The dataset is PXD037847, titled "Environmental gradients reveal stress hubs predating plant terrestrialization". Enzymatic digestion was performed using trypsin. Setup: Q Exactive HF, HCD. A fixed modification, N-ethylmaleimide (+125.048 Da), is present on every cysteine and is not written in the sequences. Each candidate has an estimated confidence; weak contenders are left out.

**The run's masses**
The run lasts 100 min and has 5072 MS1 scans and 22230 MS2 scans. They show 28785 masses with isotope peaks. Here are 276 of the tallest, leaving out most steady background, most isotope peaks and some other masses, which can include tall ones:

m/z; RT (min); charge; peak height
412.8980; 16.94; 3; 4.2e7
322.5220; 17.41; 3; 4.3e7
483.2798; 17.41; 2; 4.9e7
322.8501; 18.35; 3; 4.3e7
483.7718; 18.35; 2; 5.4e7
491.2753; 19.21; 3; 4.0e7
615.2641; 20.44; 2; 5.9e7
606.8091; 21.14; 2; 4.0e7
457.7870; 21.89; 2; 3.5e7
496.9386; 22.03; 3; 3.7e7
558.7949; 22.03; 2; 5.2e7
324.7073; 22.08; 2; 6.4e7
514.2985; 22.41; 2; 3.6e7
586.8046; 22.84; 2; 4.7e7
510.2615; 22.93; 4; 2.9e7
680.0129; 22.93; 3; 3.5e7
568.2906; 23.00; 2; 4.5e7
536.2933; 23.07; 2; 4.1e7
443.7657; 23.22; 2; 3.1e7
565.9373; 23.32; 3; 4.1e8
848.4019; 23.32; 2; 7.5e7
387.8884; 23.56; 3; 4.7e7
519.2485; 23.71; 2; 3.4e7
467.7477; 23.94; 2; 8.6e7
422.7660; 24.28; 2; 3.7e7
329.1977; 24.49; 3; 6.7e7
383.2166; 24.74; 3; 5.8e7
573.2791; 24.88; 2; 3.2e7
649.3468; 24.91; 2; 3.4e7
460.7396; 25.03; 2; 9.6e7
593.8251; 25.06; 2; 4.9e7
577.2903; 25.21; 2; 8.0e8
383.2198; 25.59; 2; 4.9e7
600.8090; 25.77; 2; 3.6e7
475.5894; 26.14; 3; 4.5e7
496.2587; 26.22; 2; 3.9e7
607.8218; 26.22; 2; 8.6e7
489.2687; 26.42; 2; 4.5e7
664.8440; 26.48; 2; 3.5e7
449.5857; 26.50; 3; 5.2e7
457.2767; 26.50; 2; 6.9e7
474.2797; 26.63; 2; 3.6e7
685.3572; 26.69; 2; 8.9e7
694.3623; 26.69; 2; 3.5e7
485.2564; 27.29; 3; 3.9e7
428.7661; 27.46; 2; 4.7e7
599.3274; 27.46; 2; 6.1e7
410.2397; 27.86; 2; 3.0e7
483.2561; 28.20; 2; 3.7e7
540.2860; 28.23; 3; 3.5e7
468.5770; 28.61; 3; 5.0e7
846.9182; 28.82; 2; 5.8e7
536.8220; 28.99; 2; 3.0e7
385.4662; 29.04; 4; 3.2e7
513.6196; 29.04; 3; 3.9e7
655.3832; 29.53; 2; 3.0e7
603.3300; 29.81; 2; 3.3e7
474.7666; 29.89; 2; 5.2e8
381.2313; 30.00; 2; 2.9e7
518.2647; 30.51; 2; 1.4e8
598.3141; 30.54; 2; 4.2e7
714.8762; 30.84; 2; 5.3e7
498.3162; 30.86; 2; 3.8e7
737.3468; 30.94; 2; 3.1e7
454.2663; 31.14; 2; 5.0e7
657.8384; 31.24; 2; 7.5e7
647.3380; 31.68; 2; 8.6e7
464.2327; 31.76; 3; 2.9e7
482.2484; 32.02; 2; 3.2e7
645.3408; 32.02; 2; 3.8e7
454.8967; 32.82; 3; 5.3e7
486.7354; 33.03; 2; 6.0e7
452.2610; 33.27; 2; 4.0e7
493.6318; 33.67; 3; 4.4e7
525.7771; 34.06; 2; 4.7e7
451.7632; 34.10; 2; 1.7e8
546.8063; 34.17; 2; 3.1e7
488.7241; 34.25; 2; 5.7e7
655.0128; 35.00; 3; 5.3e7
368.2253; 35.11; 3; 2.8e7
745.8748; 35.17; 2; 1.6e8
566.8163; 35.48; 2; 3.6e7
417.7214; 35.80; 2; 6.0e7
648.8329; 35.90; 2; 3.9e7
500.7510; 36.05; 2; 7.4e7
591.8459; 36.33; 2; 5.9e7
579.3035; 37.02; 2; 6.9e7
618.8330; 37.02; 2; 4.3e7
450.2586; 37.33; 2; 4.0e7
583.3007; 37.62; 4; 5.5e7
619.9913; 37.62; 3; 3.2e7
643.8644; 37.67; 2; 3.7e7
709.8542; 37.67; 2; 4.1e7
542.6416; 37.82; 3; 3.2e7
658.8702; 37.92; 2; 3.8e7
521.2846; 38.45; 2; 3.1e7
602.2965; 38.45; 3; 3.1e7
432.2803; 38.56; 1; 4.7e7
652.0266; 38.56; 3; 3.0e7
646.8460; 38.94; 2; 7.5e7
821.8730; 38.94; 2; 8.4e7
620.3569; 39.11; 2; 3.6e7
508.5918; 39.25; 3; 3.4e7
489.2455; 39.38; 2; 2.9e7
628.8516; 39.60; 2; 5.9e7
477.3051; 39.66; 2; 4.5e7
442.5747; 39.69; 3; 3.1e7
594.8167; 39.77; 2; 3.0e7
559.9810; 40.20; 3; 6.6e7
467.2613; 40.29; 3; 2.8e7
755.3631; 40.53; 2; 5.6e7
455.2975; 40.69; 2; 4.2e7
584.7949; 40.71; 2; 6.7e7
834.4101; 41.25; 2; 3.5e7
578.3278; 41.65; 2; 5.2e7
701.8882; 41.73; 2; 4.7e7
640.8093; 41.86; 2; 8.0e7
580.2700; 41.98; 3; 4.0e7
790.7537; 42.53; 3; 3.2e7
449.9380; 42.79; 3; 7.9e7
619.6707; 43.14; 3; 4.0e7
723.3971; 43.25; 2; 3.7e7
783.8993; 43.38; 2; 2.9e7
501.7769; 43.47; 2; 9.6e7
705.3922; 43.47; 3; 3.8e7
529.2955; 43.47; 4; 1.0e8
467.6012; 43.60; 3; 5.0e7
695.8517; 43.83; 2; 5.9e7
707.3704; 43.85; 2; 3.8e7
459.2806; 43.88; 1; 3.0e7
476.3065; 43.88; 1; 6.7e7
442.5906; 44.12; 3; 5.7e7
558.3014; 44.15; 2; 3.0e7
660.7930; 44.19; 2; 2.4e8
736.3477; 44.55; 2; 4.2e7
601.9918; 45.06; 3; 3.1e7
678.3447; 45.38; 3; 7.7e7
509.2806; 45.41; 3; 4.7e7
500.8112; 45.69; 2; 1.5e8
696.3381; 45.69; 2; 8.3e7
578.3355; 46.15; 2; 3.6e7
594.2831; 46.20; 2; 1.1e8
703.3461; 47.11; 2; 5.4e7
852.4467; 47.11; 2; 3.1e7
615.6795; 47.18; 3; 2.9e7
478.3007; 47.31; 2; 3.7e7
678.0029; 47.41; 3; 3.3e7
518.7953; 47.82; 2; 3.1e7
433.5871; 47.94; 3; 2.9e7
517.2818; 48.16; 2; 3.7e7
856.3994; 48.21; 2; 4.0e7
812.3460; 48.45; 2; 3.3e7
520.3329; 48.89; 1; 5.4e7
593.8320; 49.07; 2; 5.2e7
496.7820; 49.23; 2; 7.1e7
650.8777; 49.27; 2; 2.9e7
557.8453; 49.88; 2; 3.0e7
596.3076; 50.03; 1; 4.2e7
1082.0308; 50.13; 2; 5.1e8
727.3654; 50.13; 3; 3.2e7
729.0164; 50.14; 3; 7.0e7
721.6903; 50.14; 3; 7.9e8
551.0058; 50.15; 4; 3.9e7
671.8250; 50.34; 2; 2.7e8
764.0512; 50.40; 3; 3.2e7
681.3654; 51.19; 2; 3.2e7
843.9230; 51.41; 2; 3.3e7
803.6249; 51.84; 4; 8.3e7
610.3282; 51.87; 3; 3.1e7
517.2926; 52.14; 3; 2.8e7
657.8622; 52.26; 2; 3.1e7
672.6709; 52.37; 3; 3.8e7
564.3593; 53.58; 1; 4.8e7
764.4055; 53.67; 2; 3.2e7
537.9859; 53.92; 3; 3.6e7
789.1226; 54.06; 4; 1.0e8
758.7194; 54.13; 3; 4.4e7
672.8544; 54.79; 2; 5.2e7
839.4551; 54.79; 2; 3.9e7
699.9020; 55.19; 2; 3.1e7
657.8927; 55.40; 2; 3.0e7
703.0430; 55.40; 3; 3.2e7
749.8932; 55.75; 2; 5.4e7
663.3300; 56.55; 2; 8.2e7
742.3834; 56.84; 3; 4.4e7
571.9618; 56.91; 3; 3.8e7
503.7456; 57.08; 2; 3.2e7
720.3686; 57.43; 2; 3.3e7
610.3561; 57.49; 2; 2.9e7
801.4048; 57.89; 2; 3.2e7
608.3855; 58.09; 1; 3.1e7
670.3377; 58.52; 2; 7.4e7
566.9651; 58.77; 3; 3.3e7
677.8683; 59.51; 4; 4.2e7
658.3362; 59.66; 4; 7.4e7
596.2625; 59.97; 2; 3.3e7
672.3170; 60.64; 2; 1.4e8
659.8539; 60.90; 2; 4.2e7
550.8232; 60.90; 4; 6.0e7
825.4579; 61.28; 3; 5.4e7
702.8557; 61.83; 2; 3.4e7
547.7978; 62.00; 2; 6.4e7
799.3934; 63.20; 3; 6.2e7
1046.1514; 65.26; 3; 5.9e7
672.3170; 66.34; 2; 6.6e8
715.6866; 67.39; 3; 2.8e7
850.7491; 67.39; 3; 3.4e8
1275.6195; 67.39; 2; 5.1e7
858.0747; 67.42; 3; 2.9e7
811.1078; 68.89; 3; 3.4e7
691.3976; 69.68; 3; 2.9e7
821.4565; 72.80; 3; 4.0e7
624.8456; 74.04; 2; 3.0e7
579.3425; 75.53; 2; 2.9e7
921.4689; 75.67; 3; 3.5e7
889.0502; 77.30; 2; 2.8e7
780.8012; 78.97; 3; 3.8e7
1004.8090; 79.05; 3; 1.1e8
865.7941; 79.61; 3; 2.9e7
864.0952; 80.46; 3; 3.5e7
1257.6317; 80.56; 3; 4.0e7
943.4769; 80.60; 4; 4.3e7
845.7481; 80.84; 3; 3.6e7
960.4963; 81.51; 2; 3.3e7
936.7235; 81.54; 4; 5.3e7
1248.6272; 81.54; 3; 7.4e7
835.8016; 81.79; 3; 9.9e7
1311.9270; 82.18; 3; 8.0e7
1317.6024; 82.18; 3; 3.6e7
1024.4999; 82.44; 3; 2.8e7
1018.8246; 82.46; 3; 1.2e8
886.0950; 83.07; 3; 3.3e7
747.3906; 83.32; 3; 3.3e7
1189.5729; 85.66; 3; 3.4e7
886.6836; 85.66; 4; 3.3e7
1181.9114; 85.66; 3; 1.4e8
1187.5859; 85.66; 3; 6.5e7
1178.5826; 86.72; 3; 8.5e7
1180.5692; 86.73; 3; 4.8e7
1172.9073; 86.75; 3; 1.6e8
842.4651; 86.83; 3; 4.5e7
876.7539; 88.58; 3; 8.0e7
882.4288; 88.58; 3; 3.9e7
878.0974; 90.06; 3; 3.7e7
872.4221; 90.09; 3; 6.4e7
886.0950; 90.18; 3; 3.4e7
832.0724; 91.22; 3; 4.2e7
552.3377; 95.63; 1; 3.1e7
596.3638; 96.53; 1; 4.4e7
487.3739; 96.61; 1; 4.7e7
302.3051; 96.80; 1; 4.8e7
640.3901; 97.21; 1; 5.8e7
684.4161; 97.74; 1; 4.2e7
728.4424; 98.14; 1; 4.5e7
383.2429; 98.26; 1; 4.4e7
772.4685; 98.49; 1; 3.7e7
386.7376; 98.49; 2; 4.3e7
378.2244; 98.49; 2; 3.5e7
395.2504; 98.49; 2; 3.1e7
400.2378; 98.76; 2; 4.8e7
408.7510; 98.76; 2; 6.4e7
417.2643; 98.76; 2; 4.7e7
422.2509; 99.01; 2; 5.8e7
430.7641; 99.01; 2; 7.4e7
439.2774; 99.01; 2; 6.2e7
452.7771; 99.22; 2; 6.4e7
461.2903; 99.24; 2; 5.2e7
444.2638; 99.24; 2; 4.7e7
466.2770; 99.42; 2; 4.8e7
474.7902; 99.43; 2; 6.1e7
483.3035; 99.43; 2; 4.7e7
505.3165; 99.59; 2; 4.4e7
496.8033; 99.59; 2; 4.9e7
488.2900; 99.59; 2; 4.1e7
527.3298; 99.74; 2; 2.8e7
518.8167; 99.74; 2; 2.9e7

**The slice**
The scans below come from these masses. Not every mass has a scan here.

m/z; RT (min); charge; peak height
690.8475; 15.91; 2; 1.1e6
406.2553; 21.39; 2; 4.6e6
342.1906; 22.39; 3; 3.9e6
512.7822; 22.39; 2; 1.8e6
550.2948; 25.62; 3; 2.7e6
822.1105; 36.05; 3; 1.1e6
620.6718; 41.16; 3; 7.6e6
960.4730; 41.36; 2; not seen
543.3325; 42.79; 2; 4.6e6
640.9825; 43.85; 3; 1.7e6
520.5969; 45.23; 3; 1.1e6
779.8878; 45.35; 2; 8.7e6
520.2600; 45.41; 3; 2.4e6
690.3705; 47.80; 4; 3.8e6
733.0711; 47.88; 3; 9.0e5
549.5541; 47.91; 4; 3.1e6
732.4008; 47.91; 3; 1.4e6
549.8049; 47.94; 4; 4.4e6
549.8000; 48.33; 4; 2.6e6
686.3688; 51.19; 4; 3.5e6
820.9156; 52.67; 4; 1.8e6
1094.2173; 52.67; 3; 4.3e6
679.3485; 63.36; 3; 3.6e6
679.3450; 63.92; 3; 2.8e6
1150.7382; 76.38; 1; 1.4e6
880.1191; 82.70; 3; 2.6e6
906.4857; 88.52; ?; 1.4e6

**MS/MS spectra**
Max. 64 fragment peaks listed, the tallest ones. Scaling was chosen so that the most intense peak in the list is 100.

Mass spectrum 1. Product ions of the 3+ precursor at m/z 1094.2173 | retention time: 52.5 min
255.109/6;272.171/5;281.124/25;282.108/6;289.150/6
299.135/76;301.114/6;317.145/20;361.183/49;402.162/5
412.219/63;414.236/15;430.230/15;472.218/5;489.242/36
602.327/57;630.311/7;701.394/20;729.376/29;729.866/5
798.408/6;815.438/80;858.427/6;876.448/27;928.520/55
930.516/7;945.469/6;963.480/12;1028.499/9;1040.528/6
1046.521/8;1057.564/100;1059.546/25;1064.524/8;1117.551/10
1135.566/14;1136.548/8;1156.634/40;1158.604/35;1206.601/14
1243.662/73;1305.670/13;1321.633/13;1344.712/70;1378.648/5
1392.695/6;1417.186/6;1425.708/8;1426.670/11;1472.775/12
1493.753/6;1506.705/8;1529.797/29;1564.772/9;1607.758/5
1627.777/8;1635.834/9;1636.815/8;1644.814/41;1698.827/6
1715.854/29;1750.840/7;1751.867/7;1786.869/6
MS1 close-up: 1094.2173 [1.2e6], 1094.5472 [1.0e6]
Putative peptide: NTTLPTSKSEVFSTAADGQTSVEINVLQGER picked at isotope +1
Probability: 0.99
Next best: none in contention
Annotated peaks: 1057.564 [y9], 815.438 [y7], 299.135 [b3-H2O], 1243.662 [y11], 1344.712 [y12], 412.219 [b4-H2O], 602.327 [y5], 928.520 [y8], 361.183 [y3], 1644.814 [y15], 1156.634 [y10], 489.242 [y4], 1158.604 [b11], 1529.797 [y14], 1715.854 [y16], 317.145 [b3], 701.394 [y6], 414.236 [internal PTSK], 430.230 [b4], 1305.670 [b12], 1472.775 [y13], 1635.834 [b16], 1564.772 [b15], 1627.777 [y15-NH3], 1425.708 [y27++], 630.311 [internal PTSKSE], 1750.840 [b17], 858.427 [y16++], 1493.753 [b14], 289.150 [a3], 1392.695 [b13], 1417.186 [y27-NH3++], 1040.528 [y9-NH3], 1698.827 [y16-NH3], 301.114 [internal DGQ], 798.408 [y7-NH3], 402.162 [internal DGQT], 472.218 [y4-NH3]

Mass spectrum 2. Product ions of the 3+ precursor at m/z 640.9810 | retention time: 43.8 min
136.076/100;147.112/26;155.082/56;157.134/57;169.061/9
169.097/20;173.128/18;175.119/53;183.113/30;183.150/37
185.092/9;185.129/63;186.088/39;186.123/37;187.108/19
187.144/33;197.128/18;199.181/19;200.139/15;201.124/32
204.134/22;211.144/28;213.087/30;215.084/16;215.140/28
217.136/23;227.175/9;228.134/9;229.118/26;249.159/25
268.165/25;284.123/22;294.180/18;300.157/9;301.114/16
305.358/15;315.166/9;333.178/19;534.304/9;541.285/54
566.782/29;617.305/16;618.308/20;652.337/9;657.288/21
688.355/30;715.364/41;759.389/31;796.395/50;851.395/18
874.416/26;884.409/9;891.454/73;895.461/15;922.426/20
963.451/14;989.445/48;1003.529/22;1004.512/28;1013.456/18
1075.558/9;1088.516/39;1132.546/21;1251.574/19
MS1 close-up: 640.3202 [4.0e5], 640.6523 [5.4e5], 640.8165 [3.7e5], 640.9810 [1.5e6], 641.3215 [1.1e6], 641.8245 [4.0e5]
Putative peptide: LASVADLYVN(deam)DAFGTAHR
Probability: 0.99
Next best: none in contention
Annotated peaks: 136.076 [immonium Y], 185.129 [b2], 157.134 [a2], 541.285 [y5], 175.119 [y1], 989.445 [y9], 1088.516 [y10], 759.389 [y7], 688.355 [y6], 874.416 [y8], 1251.574 [y11], 300.157 [internal ADL]

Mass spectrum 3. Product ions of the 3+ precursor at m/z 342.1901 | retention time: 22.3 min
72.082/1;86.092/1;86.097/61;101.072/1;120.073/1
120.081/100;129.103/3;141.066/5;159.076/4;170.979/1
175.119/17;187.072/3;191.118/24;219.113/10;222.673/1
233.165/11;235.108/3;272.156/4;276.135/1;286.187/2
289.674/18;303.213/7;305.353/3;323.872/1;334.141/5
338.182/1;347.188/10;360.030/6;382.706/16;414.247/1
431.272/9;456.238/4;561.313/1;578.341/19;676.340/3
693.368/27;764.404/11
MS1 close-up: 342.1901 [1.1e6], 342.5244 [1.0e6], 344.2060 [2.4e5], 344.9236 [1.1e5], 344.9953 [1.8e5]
Putative peptide: LFADFQKR
Probability: 0.99
Next best: none in contention
Annotated peaks: 120.081 [immonium F], 86.097 [immonium L/I], 693.368 [y5], 191.118 [internal FA-CO], 578.341 [y4], 289.674 [y4++], 175.119 [y1], 382.706 [y6++], 764.404 [y6], 233.165 [a2], 347.188 [y5++], 219.113 [internal FA], 431.272 [y3], 303.213 [y2], 334.141 [internal FAD], 456.238 [y7++], 159.076 [internal AD-CO], 187.072 [internal AD], 676.340 [y5-NH3], 286.187 [y2-NH3], 414.247 [y3-NH3], 101.072 [immonium Q], 561.313 [y4-NH3], 276.135 [internal FQ], 338.182 [y5-H2O++]

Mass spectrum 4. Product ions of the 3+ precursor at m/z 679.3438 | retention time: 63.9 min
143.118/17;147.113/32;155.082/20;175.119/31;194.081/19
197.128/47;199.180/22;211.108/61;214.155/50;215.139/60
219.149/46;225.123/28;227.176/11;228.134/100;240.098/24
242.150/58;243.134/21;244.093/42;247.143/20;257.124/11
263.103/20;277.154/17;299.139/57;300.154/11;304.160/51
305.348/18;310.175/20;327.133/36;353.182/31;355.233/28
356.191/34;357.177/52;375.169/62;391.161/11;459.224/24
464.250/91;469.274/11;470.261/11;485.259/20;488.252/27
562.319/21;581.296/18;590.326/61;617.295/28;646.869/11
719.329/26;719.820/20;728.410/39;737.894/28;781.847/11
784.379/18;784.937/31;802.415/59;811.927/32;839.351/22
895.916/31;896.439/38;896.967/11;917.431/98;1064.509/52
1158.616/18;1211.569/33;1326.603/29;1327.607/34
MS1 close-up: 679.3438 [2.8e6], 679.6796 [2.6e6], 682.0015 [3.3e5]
Putative peptide: VQQLLQDFFN(deam)GKELCK
Probability: 0.99
Next best: none in contention
Annotated peaks: 228.134 [b2], 917.431 [y7], 375.169 [y2], 211.108 [b2-NH3], 802.415 [y6], 1064.509 [y8], 357.177 [internal LQD], 896.439 [y14-NH3++], 356.191 [b3], 1327.607 [y10 isotope], 1211.569 [y9], 147.113 [y1], 1326.603 [y10], 355.233 [internal QLL], 617.295 [y4], 488.252 [y3], 719.329 [y11-NH3++], 459.224 [y7++], 784.379 [y12++], 391.161 [internal QDF], 470.261 [internal LLQD], 469.274 [b4]

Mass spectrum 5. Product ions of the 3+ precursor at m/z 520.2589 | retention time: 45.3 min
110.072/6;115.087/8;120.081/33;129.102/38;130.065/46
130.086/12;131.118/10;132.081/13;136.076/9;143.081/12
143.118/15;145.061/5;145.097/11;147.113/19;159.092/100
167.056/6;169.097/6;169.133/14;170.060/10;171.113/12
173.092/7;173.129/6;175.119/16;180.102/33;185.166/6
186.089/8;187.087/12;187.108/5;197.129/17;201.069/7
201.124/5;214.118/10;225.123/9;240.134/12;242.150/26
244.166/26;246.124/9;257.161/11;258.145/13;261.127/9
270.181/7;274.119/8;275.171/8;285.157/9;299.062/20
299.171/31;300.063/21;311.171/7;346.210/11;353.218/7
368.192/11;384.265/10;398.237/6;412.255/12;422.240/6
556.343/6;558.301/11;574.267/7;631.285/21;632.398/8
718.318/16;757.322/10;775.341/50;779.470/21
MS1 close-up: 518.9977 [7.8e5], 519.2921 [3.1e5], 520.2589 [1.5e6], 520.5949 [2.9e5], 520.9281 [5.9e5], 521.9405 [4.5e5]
Putative peptide: LQGIVSWGSGCAQK
Probability: 0.99
Next best: none in contention
Annotated peaks: 159.092 [immonium W], 775.341 [y7], 129.102 [y1-H2O], 299.171 [b3], 242.150 [b2], 631.285 [y5], 147.113 [y1], 718.318 [y6], 258.145 [y2-NH3], 130.086 [y1-NH3], 412.255 [b4], 346.210 [y3], 257.161 [y2-H2O], 757.322 [y7-H2O], 225.123 [b2-NH3], 275.171 [y2], 574.267 [y4], 270.181 [internal GIV], 398.237 [internal QGIV]

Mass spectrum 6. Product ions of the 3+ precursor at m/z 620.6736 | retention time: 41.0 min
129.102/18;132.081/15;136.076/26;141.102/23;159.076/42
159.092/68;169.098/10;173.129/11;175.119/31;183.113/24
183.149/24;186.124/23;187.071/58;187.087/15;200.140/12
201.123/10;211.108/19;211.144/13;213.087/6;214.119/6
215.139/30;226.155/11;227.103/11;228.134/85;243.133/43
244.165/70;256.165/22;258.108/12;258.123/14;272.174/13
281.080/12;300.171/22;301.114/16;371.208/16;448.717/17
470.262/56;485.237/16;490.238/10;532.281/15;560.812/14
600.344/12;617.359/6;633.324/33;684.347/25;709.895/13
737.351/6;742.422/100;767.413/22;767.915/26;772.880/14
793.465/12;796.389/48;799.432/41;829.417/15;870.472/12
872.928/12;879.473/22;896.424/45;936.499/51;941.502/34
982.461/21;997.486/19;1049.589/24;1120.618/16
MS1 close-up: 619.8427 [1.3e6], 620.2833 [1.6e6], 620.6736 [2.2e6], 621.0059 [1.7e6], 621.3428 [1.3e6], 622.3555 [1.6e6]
Putative peptide: INVN(deam)GGAIAIGHPLGATGAR
Probability: 0.98
Next best: none in contention
Annotated peaks: 742.422 [y8], 228.134 [b2], 936.499 [y10], 799.432 [b18-NH3++], 175.119 [y1], 767.915 [y17++ isotope], 1049.589 [y11], 879.473 [y9], 256.165 [internal AIA], 767.413 [y17++], 211.108 [b2-NH3], 1120.618 [y12], 301.114 [internal N(deam)GGA], 532.281 [y6], 560.812 [y12++], 709.895 [y16++], 200.140 [a2], 617.359 [y13++]

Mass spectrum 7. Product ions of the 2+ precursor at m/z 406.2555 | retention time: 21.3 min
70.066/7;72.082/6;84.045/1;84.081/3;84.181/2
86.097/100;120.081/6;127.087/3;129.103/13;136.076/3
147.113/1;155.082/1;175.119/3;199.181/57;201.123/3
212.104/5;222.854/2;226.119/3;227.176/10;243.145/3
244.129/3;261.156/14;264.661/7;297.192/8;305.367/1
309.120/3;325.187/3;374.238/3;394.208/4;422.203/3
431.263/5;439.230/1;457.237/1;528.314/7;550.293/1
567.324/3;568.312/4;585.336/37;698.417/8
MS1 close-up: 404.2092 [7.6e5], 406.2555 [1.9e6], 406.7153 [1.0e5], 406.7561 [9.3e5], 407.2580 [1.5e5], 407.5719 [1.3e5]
Putative peptide: LLGPGLNK
Probability: 0.98
Next best: none in contention
Annotated peaks: 86.097 [immonium L/I], 199.181 [a2], 585.336 [y6], 261.156 [y2], 129.103 [y1-H2O], 227.176 [b2], 698.417 [y7], 528.314 [y5], 264.661 [y5++], 70.066 [immonium P], 431.263 [y4], 212.104 [internal GPG], 568.312 [y6-NH3], 127.087 [internal GP-CO], 325.187 [internal LGPG], 84.081 [immonium K-NH3], 244.129 [y2-NH3], 243.145 [y2-H2O], 374.238 [y3], 155.082 [internal GP], 147.113 [y1]

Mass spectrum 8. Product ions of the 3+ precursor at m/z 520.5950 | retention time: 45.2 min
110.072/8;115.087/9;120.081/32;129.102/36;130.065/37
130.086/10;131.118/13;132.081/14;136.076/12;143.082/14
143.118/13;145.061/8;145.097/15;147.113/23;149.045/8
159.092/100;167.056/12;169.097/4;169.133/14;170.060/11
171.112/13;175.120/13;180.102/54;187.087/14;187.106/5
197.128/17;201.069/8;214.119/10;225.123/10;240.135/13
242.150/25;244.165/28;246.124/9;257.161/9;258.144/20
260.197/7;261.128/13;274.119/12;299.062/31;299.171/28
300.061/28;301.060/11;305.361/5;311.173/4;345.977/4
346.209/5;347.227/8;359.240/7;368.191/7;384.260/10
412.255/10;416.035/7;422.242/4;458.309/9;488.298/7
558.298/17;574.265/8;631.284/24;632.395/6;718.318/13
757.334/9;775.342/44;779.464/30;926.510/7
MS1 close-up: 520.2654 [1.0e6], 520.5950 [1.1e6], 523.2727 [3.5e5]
Putative peptide: LQGIVSWGSGCAQK picked at isotope +1
Probability: 0.99
Next best: none in contention
Annotated peaks: 159.092 [immonium W], 775.342 [y7], 129.102 [y1-H2O], 299.171 [b3], 242.150 [b2], 631.284 [y5], 147.113 [y1], 258.144 [y2-NH3], 718.318 [y6], 130.086 [y1-NH3], 412.255 [b4], 225.123 [b2-NH3], 384.260 [a4], 757.334 [y7-H2O], 257.161 [y2-H2O], 574.265 [y4], 346.209 [y3]

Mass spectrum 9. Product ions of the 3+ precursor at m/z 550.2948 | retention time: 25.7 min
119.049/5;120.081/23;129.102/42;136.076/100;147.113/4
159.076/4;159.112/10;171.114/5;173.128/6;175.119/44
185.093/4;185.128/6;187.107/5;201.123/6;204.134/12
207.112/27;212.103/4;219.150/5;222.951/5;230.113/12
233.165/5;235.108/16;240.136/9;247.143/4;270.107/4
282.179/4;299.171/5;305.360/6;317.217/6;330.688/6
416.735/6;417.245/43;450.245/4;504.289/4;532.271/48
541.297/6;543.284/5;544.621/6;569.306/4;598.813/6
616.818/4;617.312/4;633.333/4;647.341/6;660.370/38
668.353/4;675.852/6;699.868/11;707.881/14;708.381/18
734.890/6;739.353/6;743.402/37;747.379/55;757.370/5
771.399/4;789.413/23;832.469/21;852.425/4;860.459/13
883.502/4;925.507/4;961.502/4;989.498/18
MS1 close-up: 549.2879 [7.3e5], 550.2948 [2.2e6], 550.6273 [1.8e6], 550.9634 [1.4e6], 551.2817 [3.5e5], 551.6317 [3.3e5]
Putative peptide: YAIRENIEKDIER
Probability: 0.99
Next best: none in contention
Annotated peaks: 136.076 [immonium Y], 747.379 [b6], 532.271 [y4], 175.119 [y1], 417.245 [y3], 660.370 [y5], 743.402 [y12++], 207.112 [a2], 789.413 [y6], 832.469 [a7], 989.498 [b8], 708.381 [y11++ isotope], 235.108 [b2], 707.881 [y11++], 860.459 [b7], 185.128 [internal AI], 734.890 [y12-NH3++], 544.621 [precursor-NH3+++], 330.688 [y5++], 504.289 [b4], 771.399 [y6-H2O], 633.333 [b5], 616.818 [b10++]

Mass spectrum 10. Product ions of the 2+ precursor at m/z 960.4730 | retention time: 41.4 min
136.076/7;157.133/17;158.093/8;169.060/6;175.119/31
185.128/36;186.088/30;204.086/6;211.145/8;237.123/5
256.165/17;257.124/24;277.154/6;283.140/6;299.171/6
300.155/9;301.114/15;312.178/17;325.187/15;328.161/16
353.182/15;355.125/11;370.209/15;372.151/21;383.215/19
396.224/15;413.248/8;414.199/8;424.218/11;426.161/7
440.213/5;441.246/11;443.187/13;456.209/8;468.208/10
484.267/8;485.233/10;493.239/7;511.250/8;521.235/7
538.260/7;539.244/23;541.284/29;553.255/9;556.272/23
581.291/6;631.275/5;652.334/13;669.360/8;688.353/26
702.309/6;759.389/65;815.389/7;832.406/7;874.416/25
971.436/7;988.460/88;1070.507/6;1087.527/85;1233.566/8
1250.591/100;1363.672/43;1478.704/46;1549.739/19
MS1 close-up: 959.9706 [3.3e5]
Compared with scan 2, the neutral mass is about 0.99 Da lighter. The peaks in common include that scan's b2, y1, y5, y6, y7 and y8. Shifted by that mass: scan 2's y9 to 988.460, y10 to 1087.527, y11 to 1250.591.
Putative peptide: LASVADLYVNDAFGTAHR
Probability: 0.90
Next best: none in contention
Annotated peaks: 1250.591 [y11], 988.460 [y9], 1087.527 [y10], 759.389 [y7], 1478.704 [y13], 1363.672 [y12], 185.128 [b2], 175.119 [y1], 541.284 [y5], 688.353 [y6], 874.416 [y8], 1549.739 [y14], 383.215 [y3], 157.133 [a2], 312.178 [y2], 301.114 [internal NDA], 300.155 [internal ADL], 1233.566 [y11-NH3], 158.093 [y1-NH3], 484.267 [y4], 136.076 [immonium Y], 971.436 [y9-NH3], 1070.507 [y10-NH3], 277.154 [internal LY]

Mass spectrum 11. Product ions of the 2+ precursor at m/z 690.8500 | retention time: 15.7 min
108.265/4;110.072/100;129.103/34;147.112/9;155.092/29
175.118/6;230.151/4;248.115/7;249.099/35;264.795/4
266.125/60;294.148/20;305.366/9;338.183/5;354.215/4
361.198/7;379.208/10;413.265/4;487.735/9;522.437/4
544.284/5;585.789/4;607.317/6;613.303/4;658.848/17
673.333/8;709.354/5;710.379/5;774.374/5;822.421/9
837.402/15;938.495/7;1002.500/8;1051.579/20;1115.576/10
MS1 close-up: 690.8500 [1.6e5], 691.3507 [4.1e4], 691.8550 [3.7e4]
Putative peptide: HQIVETEHLM(ox)K
Probability: 0.99
Next best: none in contention
Annotated peaks: 110.072 [immonium H], 266.125 [b2], 249.099 [b2-NH3], 129.103 [y1-H2O], 294.148 [y2], 1051.579 [y9-CH4SO], 658.848 [precursor-CH4SO++], 837.402 [b7], 1115.576 [y9], 379.208 [b3], 487.735 [b8++], 147.112 [y1], 673.333 [y5], 1002.500 [y8], 938.495 [y8-CH4SO], 361.198 [b3-H2O], 248.115 [b2-H2O], 607.317 [b5], 710.379 [y6-CH4SO], 544.284 [y4], 774.374 [y6], 230.151 [y2-CH4SO]

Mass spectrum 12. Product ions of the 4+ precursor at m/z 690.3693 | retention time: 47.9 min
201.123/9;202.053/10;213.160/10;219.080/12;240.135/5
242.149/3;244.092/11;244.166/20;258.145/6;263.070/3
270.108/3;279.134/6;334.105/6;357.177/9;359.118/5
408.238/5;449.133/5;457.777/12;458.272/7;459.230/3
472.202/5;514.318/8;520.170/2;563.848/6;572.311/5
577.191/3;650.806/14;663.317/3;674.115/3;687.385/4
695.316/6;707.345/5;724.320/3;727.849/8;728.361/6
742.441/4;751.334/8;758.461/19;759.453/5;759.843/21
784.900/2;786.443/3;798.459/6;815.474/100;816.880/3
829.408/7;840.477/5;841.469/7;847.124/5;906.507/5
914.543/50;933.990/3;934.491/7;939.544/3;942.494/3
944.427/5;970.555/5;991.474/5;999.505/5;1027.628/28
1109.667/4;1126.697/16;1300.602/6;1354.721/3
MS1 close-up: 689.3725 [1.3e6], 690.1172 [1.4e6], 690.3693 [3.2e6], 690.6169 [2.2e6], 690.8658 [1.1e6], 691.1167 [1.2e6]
Putative peptide: AM(ox)DDAGLQKSQIDEIVLVGGSTRIPK picked at isotope +1
Probability: 0.99
Next best: none in contention
Annotated peaks: 815.474 [y8], 914.543 [y9], 1027.628 [y10], 759.843 [b14++], 244.166 [y2], 758.461 [y7], 1126.697 [y11], 219.080 [b2], 457.777 [y9++], 244.092 [internal DAG], 213.160 [internal IV], 357.177 [internal QID], 514.318 [y10++], 751.334 [b14-NH3++], 458.272 [internal STRI], 563.848 [y11++], 798.459 [y8-NH3], 695.316 [b13++], 334.105 [b3], 449.133 [b4], 359.118 [internal DDAG], 906.507 [y17++], 970.555 [y18++], 847.124 [y24+++], 408.238 [y8++], 742.441 [y14++], 1109.667 [y11-NH3], 674.115 [precursor-CH4SO++++], 242.149 [internal LQ], 263.070 [internal M(ox)D], 270.108 [b3-CH4SO], 577.191 [b6], 520.170 [b5]

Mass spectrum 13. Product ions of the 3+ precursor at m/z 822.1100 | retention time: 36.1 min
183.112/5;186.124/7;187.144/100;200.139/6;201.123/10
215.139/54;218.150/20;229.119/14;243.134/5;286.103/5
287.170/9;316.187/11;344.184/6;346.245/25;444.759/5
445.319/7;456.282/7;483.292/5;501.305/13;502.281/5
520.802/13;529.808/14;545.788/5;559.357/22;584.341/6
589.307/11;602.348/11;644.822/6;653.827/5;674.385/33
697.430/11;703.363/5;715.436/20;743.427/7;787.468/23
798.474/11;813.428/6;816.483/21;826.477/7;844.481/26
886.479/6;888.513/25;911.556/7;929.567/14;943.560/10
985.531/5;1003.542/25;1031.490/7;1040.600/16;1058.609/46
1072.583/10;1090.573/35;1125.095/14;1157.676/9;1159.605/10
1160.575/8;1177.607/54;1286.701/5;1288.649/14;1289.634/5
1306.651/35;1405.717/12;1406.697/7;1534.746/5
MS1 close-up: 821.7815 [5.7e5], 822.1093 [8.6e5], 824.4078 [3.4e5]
Putative peptide: TLTGKTITLEVESSDTIDNVKAK picked at isotope +1
Probability: 0.99
Next best: none in contention
Annotated peaks: 187.144 [a2], 215.139 [b2], 1177.607 [y11], 1058.609 [b10], 1090.573 [y10], 1306.651 [y12], 674.385 [y6], 346.245 [y3], 1003.542 [y9], 888.513 [y8], 787.468 [y7], 559.357 [y5], 816.483 [b8], 715.436 [b7], 218.150 [y2], 1040.600 [b10-H2O], 229.119 [internal EV], 1125.095 [y21++], 929.567 [b9], 1288.649 [y12-H2O], 529.808 [b10++], 520.802 [b10-H2O++], 501.305 [b5], 1405.717 [y13], 602.348 [b6], 589.307 [y11++], 697.430 [b7-H2O], 798.474 [b8-H2O], 316.187 [b3], 201.123 [y2-NH3], 1159.605 [y11-H2O], 1157.676 [b11], 287.170 [internal TGK], 1160.575 [y11-NH3], 911.556 [b9-H2O], 186.124 [internal GK], 445.319 [y4], 456.282 [b9-H2O++], 344.184 [internal TLE], 886.479 [b17-H2O++], 584.341 [b6-H2O], 644.822 [y12-H2O++], 200.139 [y2-H2O], 1289.634 [y12-NH3], 483.292 [b5-H2O], 1534.746 [y14], 985.531 [y9-H2O], 703.363 [y13++], 653.827 [y12++], 243.134 [internal LE], 444.759 [y8++], 545.788 [y10++]

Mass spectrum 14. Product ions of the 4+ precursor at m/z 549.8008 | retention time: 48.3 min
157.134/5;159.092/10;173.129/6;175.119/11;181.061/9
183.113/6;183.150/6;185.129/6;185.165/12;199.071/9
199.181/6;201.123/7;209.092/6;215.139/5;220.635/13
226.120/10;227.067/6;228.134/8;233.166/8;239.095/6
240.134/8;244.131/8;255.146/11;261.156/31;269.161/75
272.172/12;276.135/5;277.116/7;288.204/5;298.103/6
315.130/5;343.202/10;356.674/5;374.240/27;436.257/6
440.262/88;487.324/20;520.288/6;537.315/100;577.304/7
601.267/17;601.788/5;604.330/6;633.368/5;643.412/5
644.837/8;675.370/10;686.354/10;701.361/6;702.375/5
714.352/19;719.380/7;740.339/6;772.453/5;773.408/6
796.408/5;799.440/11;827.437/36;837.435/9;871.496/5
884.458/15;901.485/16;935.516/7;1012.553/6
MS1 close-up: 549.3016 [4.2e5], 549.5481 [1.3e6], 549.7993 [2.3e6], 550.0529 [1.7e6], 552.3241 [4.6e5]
Putative peptide: TRDNNLLGKFELSGIPPAPR picked at isotope +1
Probability: 0.99
Next best: none in contention
Annotated peaks: 537.315 [y5], 440.262 [y4], 269.161 [y5++], 827.437 [b7], 714.352 [b6], 601.267 [b5], 884.458 [b8], 220.635 [y4++], 272.172 [y2], 175.119 [y1], 255.146 [y2-NH3], 799.440 [a7], 686.354 [a6], 644.837 [b11++], 228.134 [internal NL], 277.116 [internal FE], 201.123 [internal LS], 773.408 [b14++], 1012.553 [b9], 183.113 [internal LS-H2O], 520.288 [y5-NH3], 173.129 [internal LS-CO], 633.368 [y6-NH3]

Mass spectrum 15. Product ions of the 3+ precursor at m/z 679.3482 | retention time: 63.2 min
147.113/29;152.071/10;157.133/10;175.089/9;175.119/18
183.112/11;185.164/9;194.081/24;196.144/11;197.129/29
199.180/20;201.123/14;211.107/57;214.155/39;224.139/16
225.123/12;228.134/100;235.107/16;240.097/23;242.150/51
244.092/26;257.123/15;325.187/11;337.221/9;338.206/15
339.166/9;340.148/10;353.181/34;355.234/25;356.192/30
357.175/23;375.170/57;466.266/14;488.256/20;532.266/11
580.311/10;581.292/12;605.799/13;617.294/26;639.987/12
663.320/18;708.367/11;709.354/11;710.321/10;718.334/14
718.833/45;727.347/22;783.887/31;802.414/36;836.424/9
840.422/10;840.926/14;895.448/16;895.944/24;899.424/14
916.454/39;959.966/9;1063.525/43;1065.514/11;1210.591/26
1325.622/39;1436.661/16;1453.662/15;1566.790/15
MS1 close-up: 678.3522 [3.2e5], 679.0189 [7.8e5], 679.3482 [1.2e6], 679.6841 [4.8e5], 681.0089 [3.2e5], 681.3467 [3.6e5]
Putative peptide: VQQLLQDFFNGKELCK picked at isotope +1
Probability: 0.95
Next best: VQQ(deam)LLQDFFNGKELCK 0.05
A deamidated peptide is hard to tell from a heavier isotope of the unmodified one.
Annotated peaks, assuming the first: 228.134 [b2], 375.170 [y2], 211.107 [b2-NH3], 242.150 [internal QL], 718.833 [y11-NH3++], 1063.525 [y8], 916.454 [y7], 1325.622 [y10], 214.155 [internal QL-CO], 802.414 [y6], 783.887 [y12++], 356.192 [b3], 147.113 [y1], 617.294 [y4], 244.092 [internal QD], 1210.591 [y9], 355.234 [internal QLL], 895.944 [y14-NH3++], 357.175 [internal LQD], 727.347 [y11++], 488.256 [y3], 663.320 [y10++], 895.448 [y14-H2O++], 1436.661 [y11-NH3], 1453.662 [y11], 257.123 [internal QQ], 840.926 [y13++ isotope], 899.424 [y7-NH3], 718.334 [y11-H2O++], 605.799 [y9++], 532.266 [y8++], 840.422 [y13++], 959.966 [y15-NH3++], 339.166 [b3-NH3]

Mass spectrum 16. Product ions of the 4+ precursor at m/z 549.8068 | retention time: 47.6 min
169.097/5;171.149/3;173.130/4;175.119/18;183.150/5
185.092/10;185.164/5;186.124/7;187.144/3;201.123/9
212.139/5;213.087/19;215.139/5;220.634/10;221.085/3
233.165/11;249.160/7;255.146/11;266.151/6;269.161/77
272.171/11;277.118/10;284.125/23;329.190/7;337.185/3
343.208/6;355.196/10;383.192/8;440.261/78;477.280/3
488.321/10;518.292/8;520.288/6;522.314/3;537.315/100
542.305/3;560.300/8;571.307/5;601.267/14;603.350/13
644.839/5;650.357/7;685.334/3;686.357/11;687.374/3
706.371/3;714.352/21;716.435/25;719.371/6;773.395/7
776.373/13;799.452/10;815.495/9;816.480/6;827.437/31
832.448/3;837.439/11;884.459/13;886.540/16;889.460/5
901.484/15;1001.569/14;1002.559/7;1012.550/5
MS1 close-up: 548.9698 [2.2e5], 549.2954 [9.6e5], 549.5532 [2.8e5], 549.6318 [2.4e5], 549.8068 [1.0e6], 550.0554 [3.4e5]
Putative peptide: TRDNNLLGKFELSGIPPAPR picked at isotope +1
Probability: 0.99
Next best: none in contention
Annotated peaks: 537.315 [y5], 440.261 [y4], 269.161 [y5++], 827.437 [b7], 714.352 [b6], 175.119 [y1], 601.267 [b5], 884.459 [b8], 272.171 [y2], 686.357 [a6], 255.146 [y2-NH3], 355.196 [internal SGIP], 277.118 [internal FE], 220.634 [y4++], 201.123 [internal LS], 186.124 [internal GK], 343.208 [y3], 520.288 [y5-NH3], 266.151 [internal PPA], 644.839 [b11++], 1012.550 [b9], 571.307 [b10-H2O++], 169.097 [internal PA], 173.130 [internal LS-CO]

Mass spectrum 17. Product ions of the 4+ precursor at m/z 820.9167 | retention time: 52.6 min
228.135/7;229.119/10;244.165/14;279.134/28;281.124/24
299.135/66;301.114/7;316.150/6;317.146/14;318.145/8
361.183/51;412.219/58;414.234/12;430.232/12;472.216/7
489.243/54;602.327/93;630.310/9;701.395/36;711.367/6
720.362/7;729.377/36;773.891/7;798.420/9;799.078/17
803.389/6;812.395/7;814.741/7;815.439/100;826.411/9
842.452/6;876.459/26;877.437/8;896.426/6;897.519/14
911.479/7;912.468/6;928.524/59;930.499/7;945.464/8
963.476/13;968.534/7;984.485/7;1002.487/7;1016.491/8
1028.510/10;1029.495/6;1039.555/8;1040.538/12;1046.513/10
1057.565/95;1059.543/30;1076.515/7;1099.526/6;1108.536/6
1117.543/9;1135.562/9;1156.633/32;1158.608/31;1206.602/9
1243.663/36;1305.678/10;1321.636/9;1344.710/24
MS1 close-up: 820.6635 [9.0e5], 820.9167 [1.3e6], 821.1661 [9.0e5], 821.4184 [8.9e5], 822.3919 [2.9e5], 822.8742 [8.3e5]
Putative peptide: NTTLPTSKSEVFSTAADGQTSVEINVLQGER picked at isotope +1
Probability: 0.98
Next best: none in contention
Annotated peaks: 815.439 [y7], 1057.565 [y9], 602.327 [y5], 299.135 [b3-H2O], 928.524 [y8], 412.219 [b4-H2O], 489.243 [y4], 361.183 [y3], 701.395 [y6], 1243.663 [y11], 1156.633 [y10], 1158.608 [b11], 1059.543 [b10], 1344.710 [y12], 317.146 [b3], 430.232 [b4], 414.234 [internal PTSK], 1040.538 [y9-NH3], 229.119 [internal EV], 1305.678 [b12], 630.310 [internal PTSKSE], 798.420 [y7-NH3], 1039.555 [y9-H2O], 472.216 [y4-NH3], 773.891 [b15-H2O++], 930.499 [b9], 228.135 [internal IN], 301.114 [internal DGQ], 316.150 [internal SEV]

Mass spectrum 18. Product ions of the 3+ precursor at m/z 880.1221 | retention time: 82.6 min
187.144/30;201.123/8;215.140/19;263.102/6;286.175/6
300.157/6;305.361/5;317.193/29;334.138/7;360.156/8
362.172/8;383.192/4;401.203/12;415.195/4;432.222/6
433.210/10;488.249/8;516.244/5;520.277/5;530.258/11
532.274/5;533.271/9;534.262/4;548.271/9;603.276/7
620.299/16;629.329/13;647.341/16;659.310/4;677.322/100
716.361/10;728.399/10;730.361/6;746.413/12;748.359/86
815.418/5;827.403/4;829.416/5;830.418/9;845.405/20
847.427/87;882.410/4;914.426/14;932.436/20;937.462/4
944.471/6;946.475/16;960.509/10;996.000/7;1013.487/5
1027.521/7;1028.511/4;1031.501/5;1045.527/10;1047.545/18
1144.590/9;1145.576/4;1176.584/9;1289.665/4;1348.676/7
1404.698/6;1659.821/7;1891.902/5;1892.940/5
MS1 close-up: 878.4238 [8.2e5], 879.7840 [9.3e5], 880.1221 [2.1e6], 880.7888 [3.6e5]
Putative peptide: TDACFIRVIGSELVQKYVGEGAR picked at isotope +2
Probability: 0.55
Next best: none in contention
Annotated peaks: 932.436 [b7], 914.426 [b7-H2O], 1144.590 [b9], 432.222 [y4], 516.244 [b8++], 1013.487 [b8-H2O], 815.418 [b14++], 1031.501 [b8], 415.195 [y4-NH3]

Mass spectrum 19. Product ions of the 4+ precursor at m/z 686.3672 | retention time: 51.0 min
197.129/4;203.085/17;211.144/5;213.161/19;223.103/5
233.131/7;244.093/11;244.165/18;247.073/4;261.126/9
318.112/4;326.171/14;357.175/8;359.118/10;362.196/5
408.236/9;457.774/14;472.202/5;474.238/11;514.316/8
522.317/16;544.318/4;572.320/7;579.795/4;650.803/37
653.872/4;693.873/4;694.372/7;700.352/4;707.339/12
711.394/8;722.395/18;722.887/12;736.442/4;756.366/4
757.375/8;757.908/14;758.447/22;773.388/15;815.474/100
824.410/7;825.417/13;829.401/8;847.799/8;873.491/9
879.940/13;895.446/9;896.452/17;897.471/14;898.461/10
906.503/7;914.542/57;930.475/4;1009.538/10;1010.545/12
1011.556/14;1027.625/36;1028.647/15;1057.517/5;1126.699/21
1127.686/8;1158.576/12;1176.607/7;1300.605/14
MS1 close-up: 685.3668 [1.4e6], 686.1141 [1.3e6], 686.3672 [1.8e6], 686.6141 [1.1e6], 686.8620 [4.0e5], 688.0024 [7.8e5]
Putative peptide: AMDDAGLQKSQIDEIVLVGGSTRIPK picked at isotope +1
Probability: 0.85
Next best: none in contention
Annotated peaks: 815.474 [y8], 914.542 [y9], 1027.625 [y10], 758.447 [y7], 1126.699 [y11], 244.165 [y2], 203.085 [b2], 457.774 [y9++], 244.093 [internal DAG], 359.118 [internal DDAG], 408.236 [y8++], 514.316 [y10++], 357.175 [internal QID], 318.112 [b3]

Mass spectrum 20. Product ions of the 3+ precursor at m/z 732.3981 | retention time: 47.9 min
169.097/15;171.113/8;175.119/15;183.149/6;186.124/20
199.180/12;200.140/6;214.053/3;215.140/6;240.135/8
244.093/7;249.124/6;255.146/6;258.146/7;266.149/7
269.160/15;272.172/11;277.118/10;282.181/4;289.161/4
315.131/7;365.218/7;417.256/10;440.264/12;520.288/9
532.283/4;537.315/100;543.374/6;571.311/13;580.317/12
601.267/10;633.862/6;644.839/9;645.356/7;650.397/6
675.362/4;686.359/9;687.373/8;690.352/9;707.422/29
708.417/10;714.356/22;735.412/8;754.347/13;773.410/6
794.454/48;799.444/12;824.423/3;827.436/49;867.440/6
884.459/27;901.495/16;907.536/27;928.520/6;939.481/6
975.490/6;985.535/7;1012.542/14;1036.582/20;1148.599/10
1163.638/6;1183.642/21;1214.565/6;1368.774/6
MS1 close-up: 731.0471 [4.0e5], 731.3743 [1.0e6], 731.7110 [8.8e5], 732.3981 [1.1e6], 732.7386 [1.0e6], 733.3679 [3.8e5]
Putative peptide: TRDNNLLGKFELSGIPPAPR
Probability: 0.99
Next best: none in contention
Annotated peaks: 537.315 [y5], 827.436 [b7], 794.454 [y8], 707.422 [y7], 884.459 [b8], 907.536 [y9], 714.356 [b6], 1183.642 [y11], 186.124 [internal GK], 1036.582 [y10], 169.097 [internal PA], 269.160 [y5++], 175.119 [y1], 1012.542 [b9], 571.311 [b10-H2O++], 799.444 [a7], 580.317 [b10++], 440.264 [y4], 272.172 [y2], 277.118 [internal FE], 601.267 [b5], 520.288 [y5-NH3], 644.839 [b11++], 686.359 [a6], 171.113 [internal LG], 240.135 [internal LSG-H2O], 258.146 [internal LSG], 266.149 [internal PPA], 365.218 [internal GIPP], 867.440 [b8-NH3], 1368.774 [y13], 773.410 [b14++], 650.397 [y6], 255.146 [y2-NH3], 249.124 [internal FE-CO]

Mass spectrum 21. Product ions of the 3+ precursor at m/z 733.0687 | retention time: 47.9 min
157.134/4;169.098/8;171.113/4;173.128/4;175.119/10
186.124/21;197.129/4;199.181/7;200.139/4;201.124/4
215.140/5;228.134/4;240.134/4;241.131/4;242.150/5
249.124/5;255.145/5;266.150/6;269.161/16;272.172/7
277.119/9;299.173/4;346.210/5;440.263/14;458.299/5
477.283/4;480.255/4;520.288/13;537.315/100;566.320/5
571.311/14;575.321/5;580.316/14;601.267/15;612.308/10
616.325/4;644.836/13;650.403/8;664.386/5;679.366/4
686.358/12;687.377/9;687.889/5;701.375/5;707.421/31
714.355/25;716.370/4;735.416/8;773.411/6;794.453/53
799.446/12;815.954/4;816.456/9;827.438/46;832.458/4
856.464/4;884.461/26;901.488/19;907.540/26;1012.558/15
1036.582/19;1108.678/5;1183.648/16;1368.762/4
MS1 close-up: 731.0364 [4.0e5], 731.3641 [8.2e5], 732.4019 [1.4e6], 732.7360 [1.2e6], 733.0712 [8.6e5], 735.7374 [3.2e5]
Putative peptide: TRDNNLLGKFELSGIPPAPR picked at isotope +2
Probability: 0.99
Next best: none in contention
Annotated peaks: 537.315 [y5], 794.453 [y8], 827.438 [b7], 707.421 [y7], 884.461 [b8], 907.540 [y9], 714.355 [b6], 186.124 [internal GK], 1036.582 [y10], 269.161 [y5++], 1183.648 [y11], 1012.558 [b9], 601.267 [b5], 571.311 [b10-H2O++], 580.316 [b10++], 440.263 [y4], 520.288 [y5-NH3], 644.836 [b11++], 799.446 [a7], 686.358 [a6], 175.119 [y1], 277.119 [internal FE], 650.403 [y6], 169.098 [internal PA], 272.172 [y2], 266.150 [internal PPA], 773.411 [b14++], 249.124 [internal FE-CO], 701.375 [b12++], 255.145 [y2-NH3], 228.134 [internal NL], 1368.762 [y13], 856.464 [a8], 171.113 [internal LG], 201.124 [internal LS], 200.139 [internal NL-CO], 173.128 [internal LS-CO], 241.131 [b2-NH3]

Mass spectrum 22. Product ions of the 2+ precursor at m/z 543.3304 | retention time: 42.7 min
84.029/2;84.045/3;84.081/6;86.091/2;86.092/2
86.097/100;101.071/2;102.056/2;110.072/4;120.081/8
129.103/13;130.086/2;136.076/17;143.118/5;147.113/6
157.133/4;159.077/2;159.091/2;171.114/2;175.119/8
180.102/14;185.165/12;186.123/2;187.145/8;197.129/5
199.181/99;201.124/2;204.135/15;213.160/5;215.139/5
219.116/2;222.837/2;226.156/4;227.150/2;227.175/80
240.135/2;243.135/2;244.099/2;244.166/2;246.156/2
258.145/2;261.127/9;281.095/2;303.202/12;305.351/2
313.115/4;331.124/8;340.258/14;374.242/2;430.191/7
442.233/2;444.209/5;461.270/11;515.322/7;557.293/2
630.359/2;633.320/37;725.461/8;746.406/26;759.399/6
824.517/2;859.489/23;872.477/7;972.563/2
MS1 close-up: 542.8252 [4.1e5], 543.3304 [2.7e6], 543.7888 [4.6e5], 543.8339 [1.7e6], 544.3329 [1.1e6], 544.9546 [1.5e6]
Putative peptide: ILLIGDSAVGK
Probability: 0.99
Next best: none in contention
Annotated peaks: 86.097 [immonium L/I], 199.181 [a2], 227.175 [b2], 633.320 [y7], 746.406 [y8], 859.489 [y9], 204.135 [y2], 340.258 [b3], 129.103 [y1-H2O], 303.202 [y3], 461.270 [y5], 331.124 [internal GDSA], 84.081 [immonium K-NH3], 147.113 [y1], 143.118 [internal IG-CO], 258.145 [internal SAV], 130.086 [y1-NH3], 374.242 [y4], 159.077 [internal SA], 171.114 [internal IG], 972.563 [y10], 186.123 [y2-H2O], 240.135 [internal SAV-H2O]

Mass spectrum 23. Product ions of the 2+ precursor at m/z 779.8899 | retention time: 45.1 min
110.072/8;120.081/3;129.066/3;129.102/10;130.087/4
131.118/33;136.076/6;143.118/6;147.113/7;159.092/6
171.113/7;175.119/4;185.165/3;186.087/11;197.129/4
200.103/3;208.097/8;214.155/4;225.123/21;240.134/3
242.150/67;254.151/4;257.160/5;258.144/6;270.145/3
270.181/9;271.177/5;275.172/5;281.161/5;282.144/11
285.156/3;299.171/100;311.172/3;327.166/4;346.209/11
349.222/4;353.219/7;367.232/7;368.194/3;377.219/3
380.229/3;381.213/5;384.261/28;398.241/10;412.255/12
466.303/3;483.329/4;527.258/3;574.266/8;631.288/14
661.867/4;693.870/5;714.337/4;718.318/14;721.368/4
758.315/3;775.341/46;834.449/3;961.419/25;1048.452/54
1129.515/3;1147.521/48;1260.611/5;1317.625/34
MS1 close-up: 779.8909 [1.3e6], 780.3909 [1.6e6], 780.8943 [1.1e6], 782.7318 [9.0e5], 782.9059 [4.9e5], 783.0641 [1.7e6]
Same neutral mass as scan 5, in a different charge state and at about the same time. Recurring here: scan 5's b4, y1, y2, y3, y4, y5, y6 and y7.
Putative peptide: LQGIVSWGSGCAQK
Probability: 0.99
Next best: none in contention
Annotated peaks: 299.171 [b3], 242.150 [b2], 1048.452 [y9], 1147.521 [y10], 775.341 [y7], 1317.625 [y12], 384.261 [a4], 961.419 [y8], 225.123 [b2-NH3], 631.288 [y5], 718.318 [y6], 412.255 [b4], 282.144 [b3-NH3], 186.087 [internal QG], 346.209 [y3], 129.102 [y1-H2O], 398.241 [internal QGIV], 270.181 [internal GIV], 574.266 [y4], 147.113 [y1], 171.113 [internal GI], 258.144 [y2-NH3], 159.092 [immonium W], 143.118 [internal GI-CO], 275.172 [y2], 257.160 [y2-H2O], 281.161 [b3-H2O], 1260.611 [y11], 271.177 [a3], 130.087 [y1-NH3], 714.337 [y13-H2O++], 214.155 [a2], 200.103 [internal AQ], 758.315 [y7-NH3], 1129.515 [y10-H2O]

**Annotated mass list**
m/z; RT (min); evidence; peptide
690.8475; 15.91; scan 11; HQIVETEHLM(ox)K
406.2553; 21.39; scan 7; LLGPGLNK
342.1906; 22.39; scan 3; LFADFQKR
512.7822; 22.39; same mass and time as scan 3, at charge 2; LFADFQKR
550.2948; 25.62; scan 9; YAIRENIEKDIER
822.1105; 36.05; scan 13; TLTGKTITLEVESSDTIDNVKAK picked at isotope +1
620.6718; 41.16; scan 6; INVN(deam)GGAIAIGHPLGATGAR
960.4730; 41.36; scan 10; LASVADLYVNDAFGTAHR
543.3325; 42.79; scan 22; ILLIGDSAVGK
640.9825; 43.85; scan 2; LASVADLYVN(deam)DAFGTAHR
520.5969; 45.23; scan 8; LQGIVSWGSGCAQK picked at isotope +1
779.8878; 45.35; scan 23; LQGIVSWGSGCAQK
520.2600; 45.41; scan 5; LQGIVSWGSGCAQK
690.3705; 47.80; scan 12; AM(ox)DDAGLQKSQIDEIVLVGGSTRIPK picked at isotope +1
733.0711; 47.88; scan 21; TRDNNLLGKFELSGIPPAPR picked at isotope +2
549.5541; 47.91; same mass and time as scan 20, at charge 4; TRDNNLLGKFELSGIPPAPR
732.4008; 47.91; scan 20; TRDNNLLGKFELSGIPPAPR
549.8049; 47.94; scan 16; TRDNNLLGKFELSGIPPAPR picked at isotope +1
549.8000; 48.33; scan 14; TRDNNLLGKFELSGIPPAPR picked at isotope +1
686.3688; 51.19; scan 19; AMDDAGLQKSQIDEIVLVGGSTRIPK picked at isotope +1
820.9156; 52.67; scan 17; NTTLPTSKSEVFSTAADGQTSVEINVLQGER picked at isotope +1
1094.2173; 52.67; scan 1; NTTLPTSKSEVFSTAADGQTSVEINVLQGER picked at isotope +1
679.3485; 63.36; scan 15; VQQLLQDFFNGKELCK picked at isotope +1
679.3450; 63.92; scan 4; VQQLLQDFFN(deam)GKELCK
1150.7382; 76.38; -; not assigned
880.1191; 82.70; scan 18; TDACFIRVIGSELVQKYVGEGAR picked at isotope +2 (uncertain)
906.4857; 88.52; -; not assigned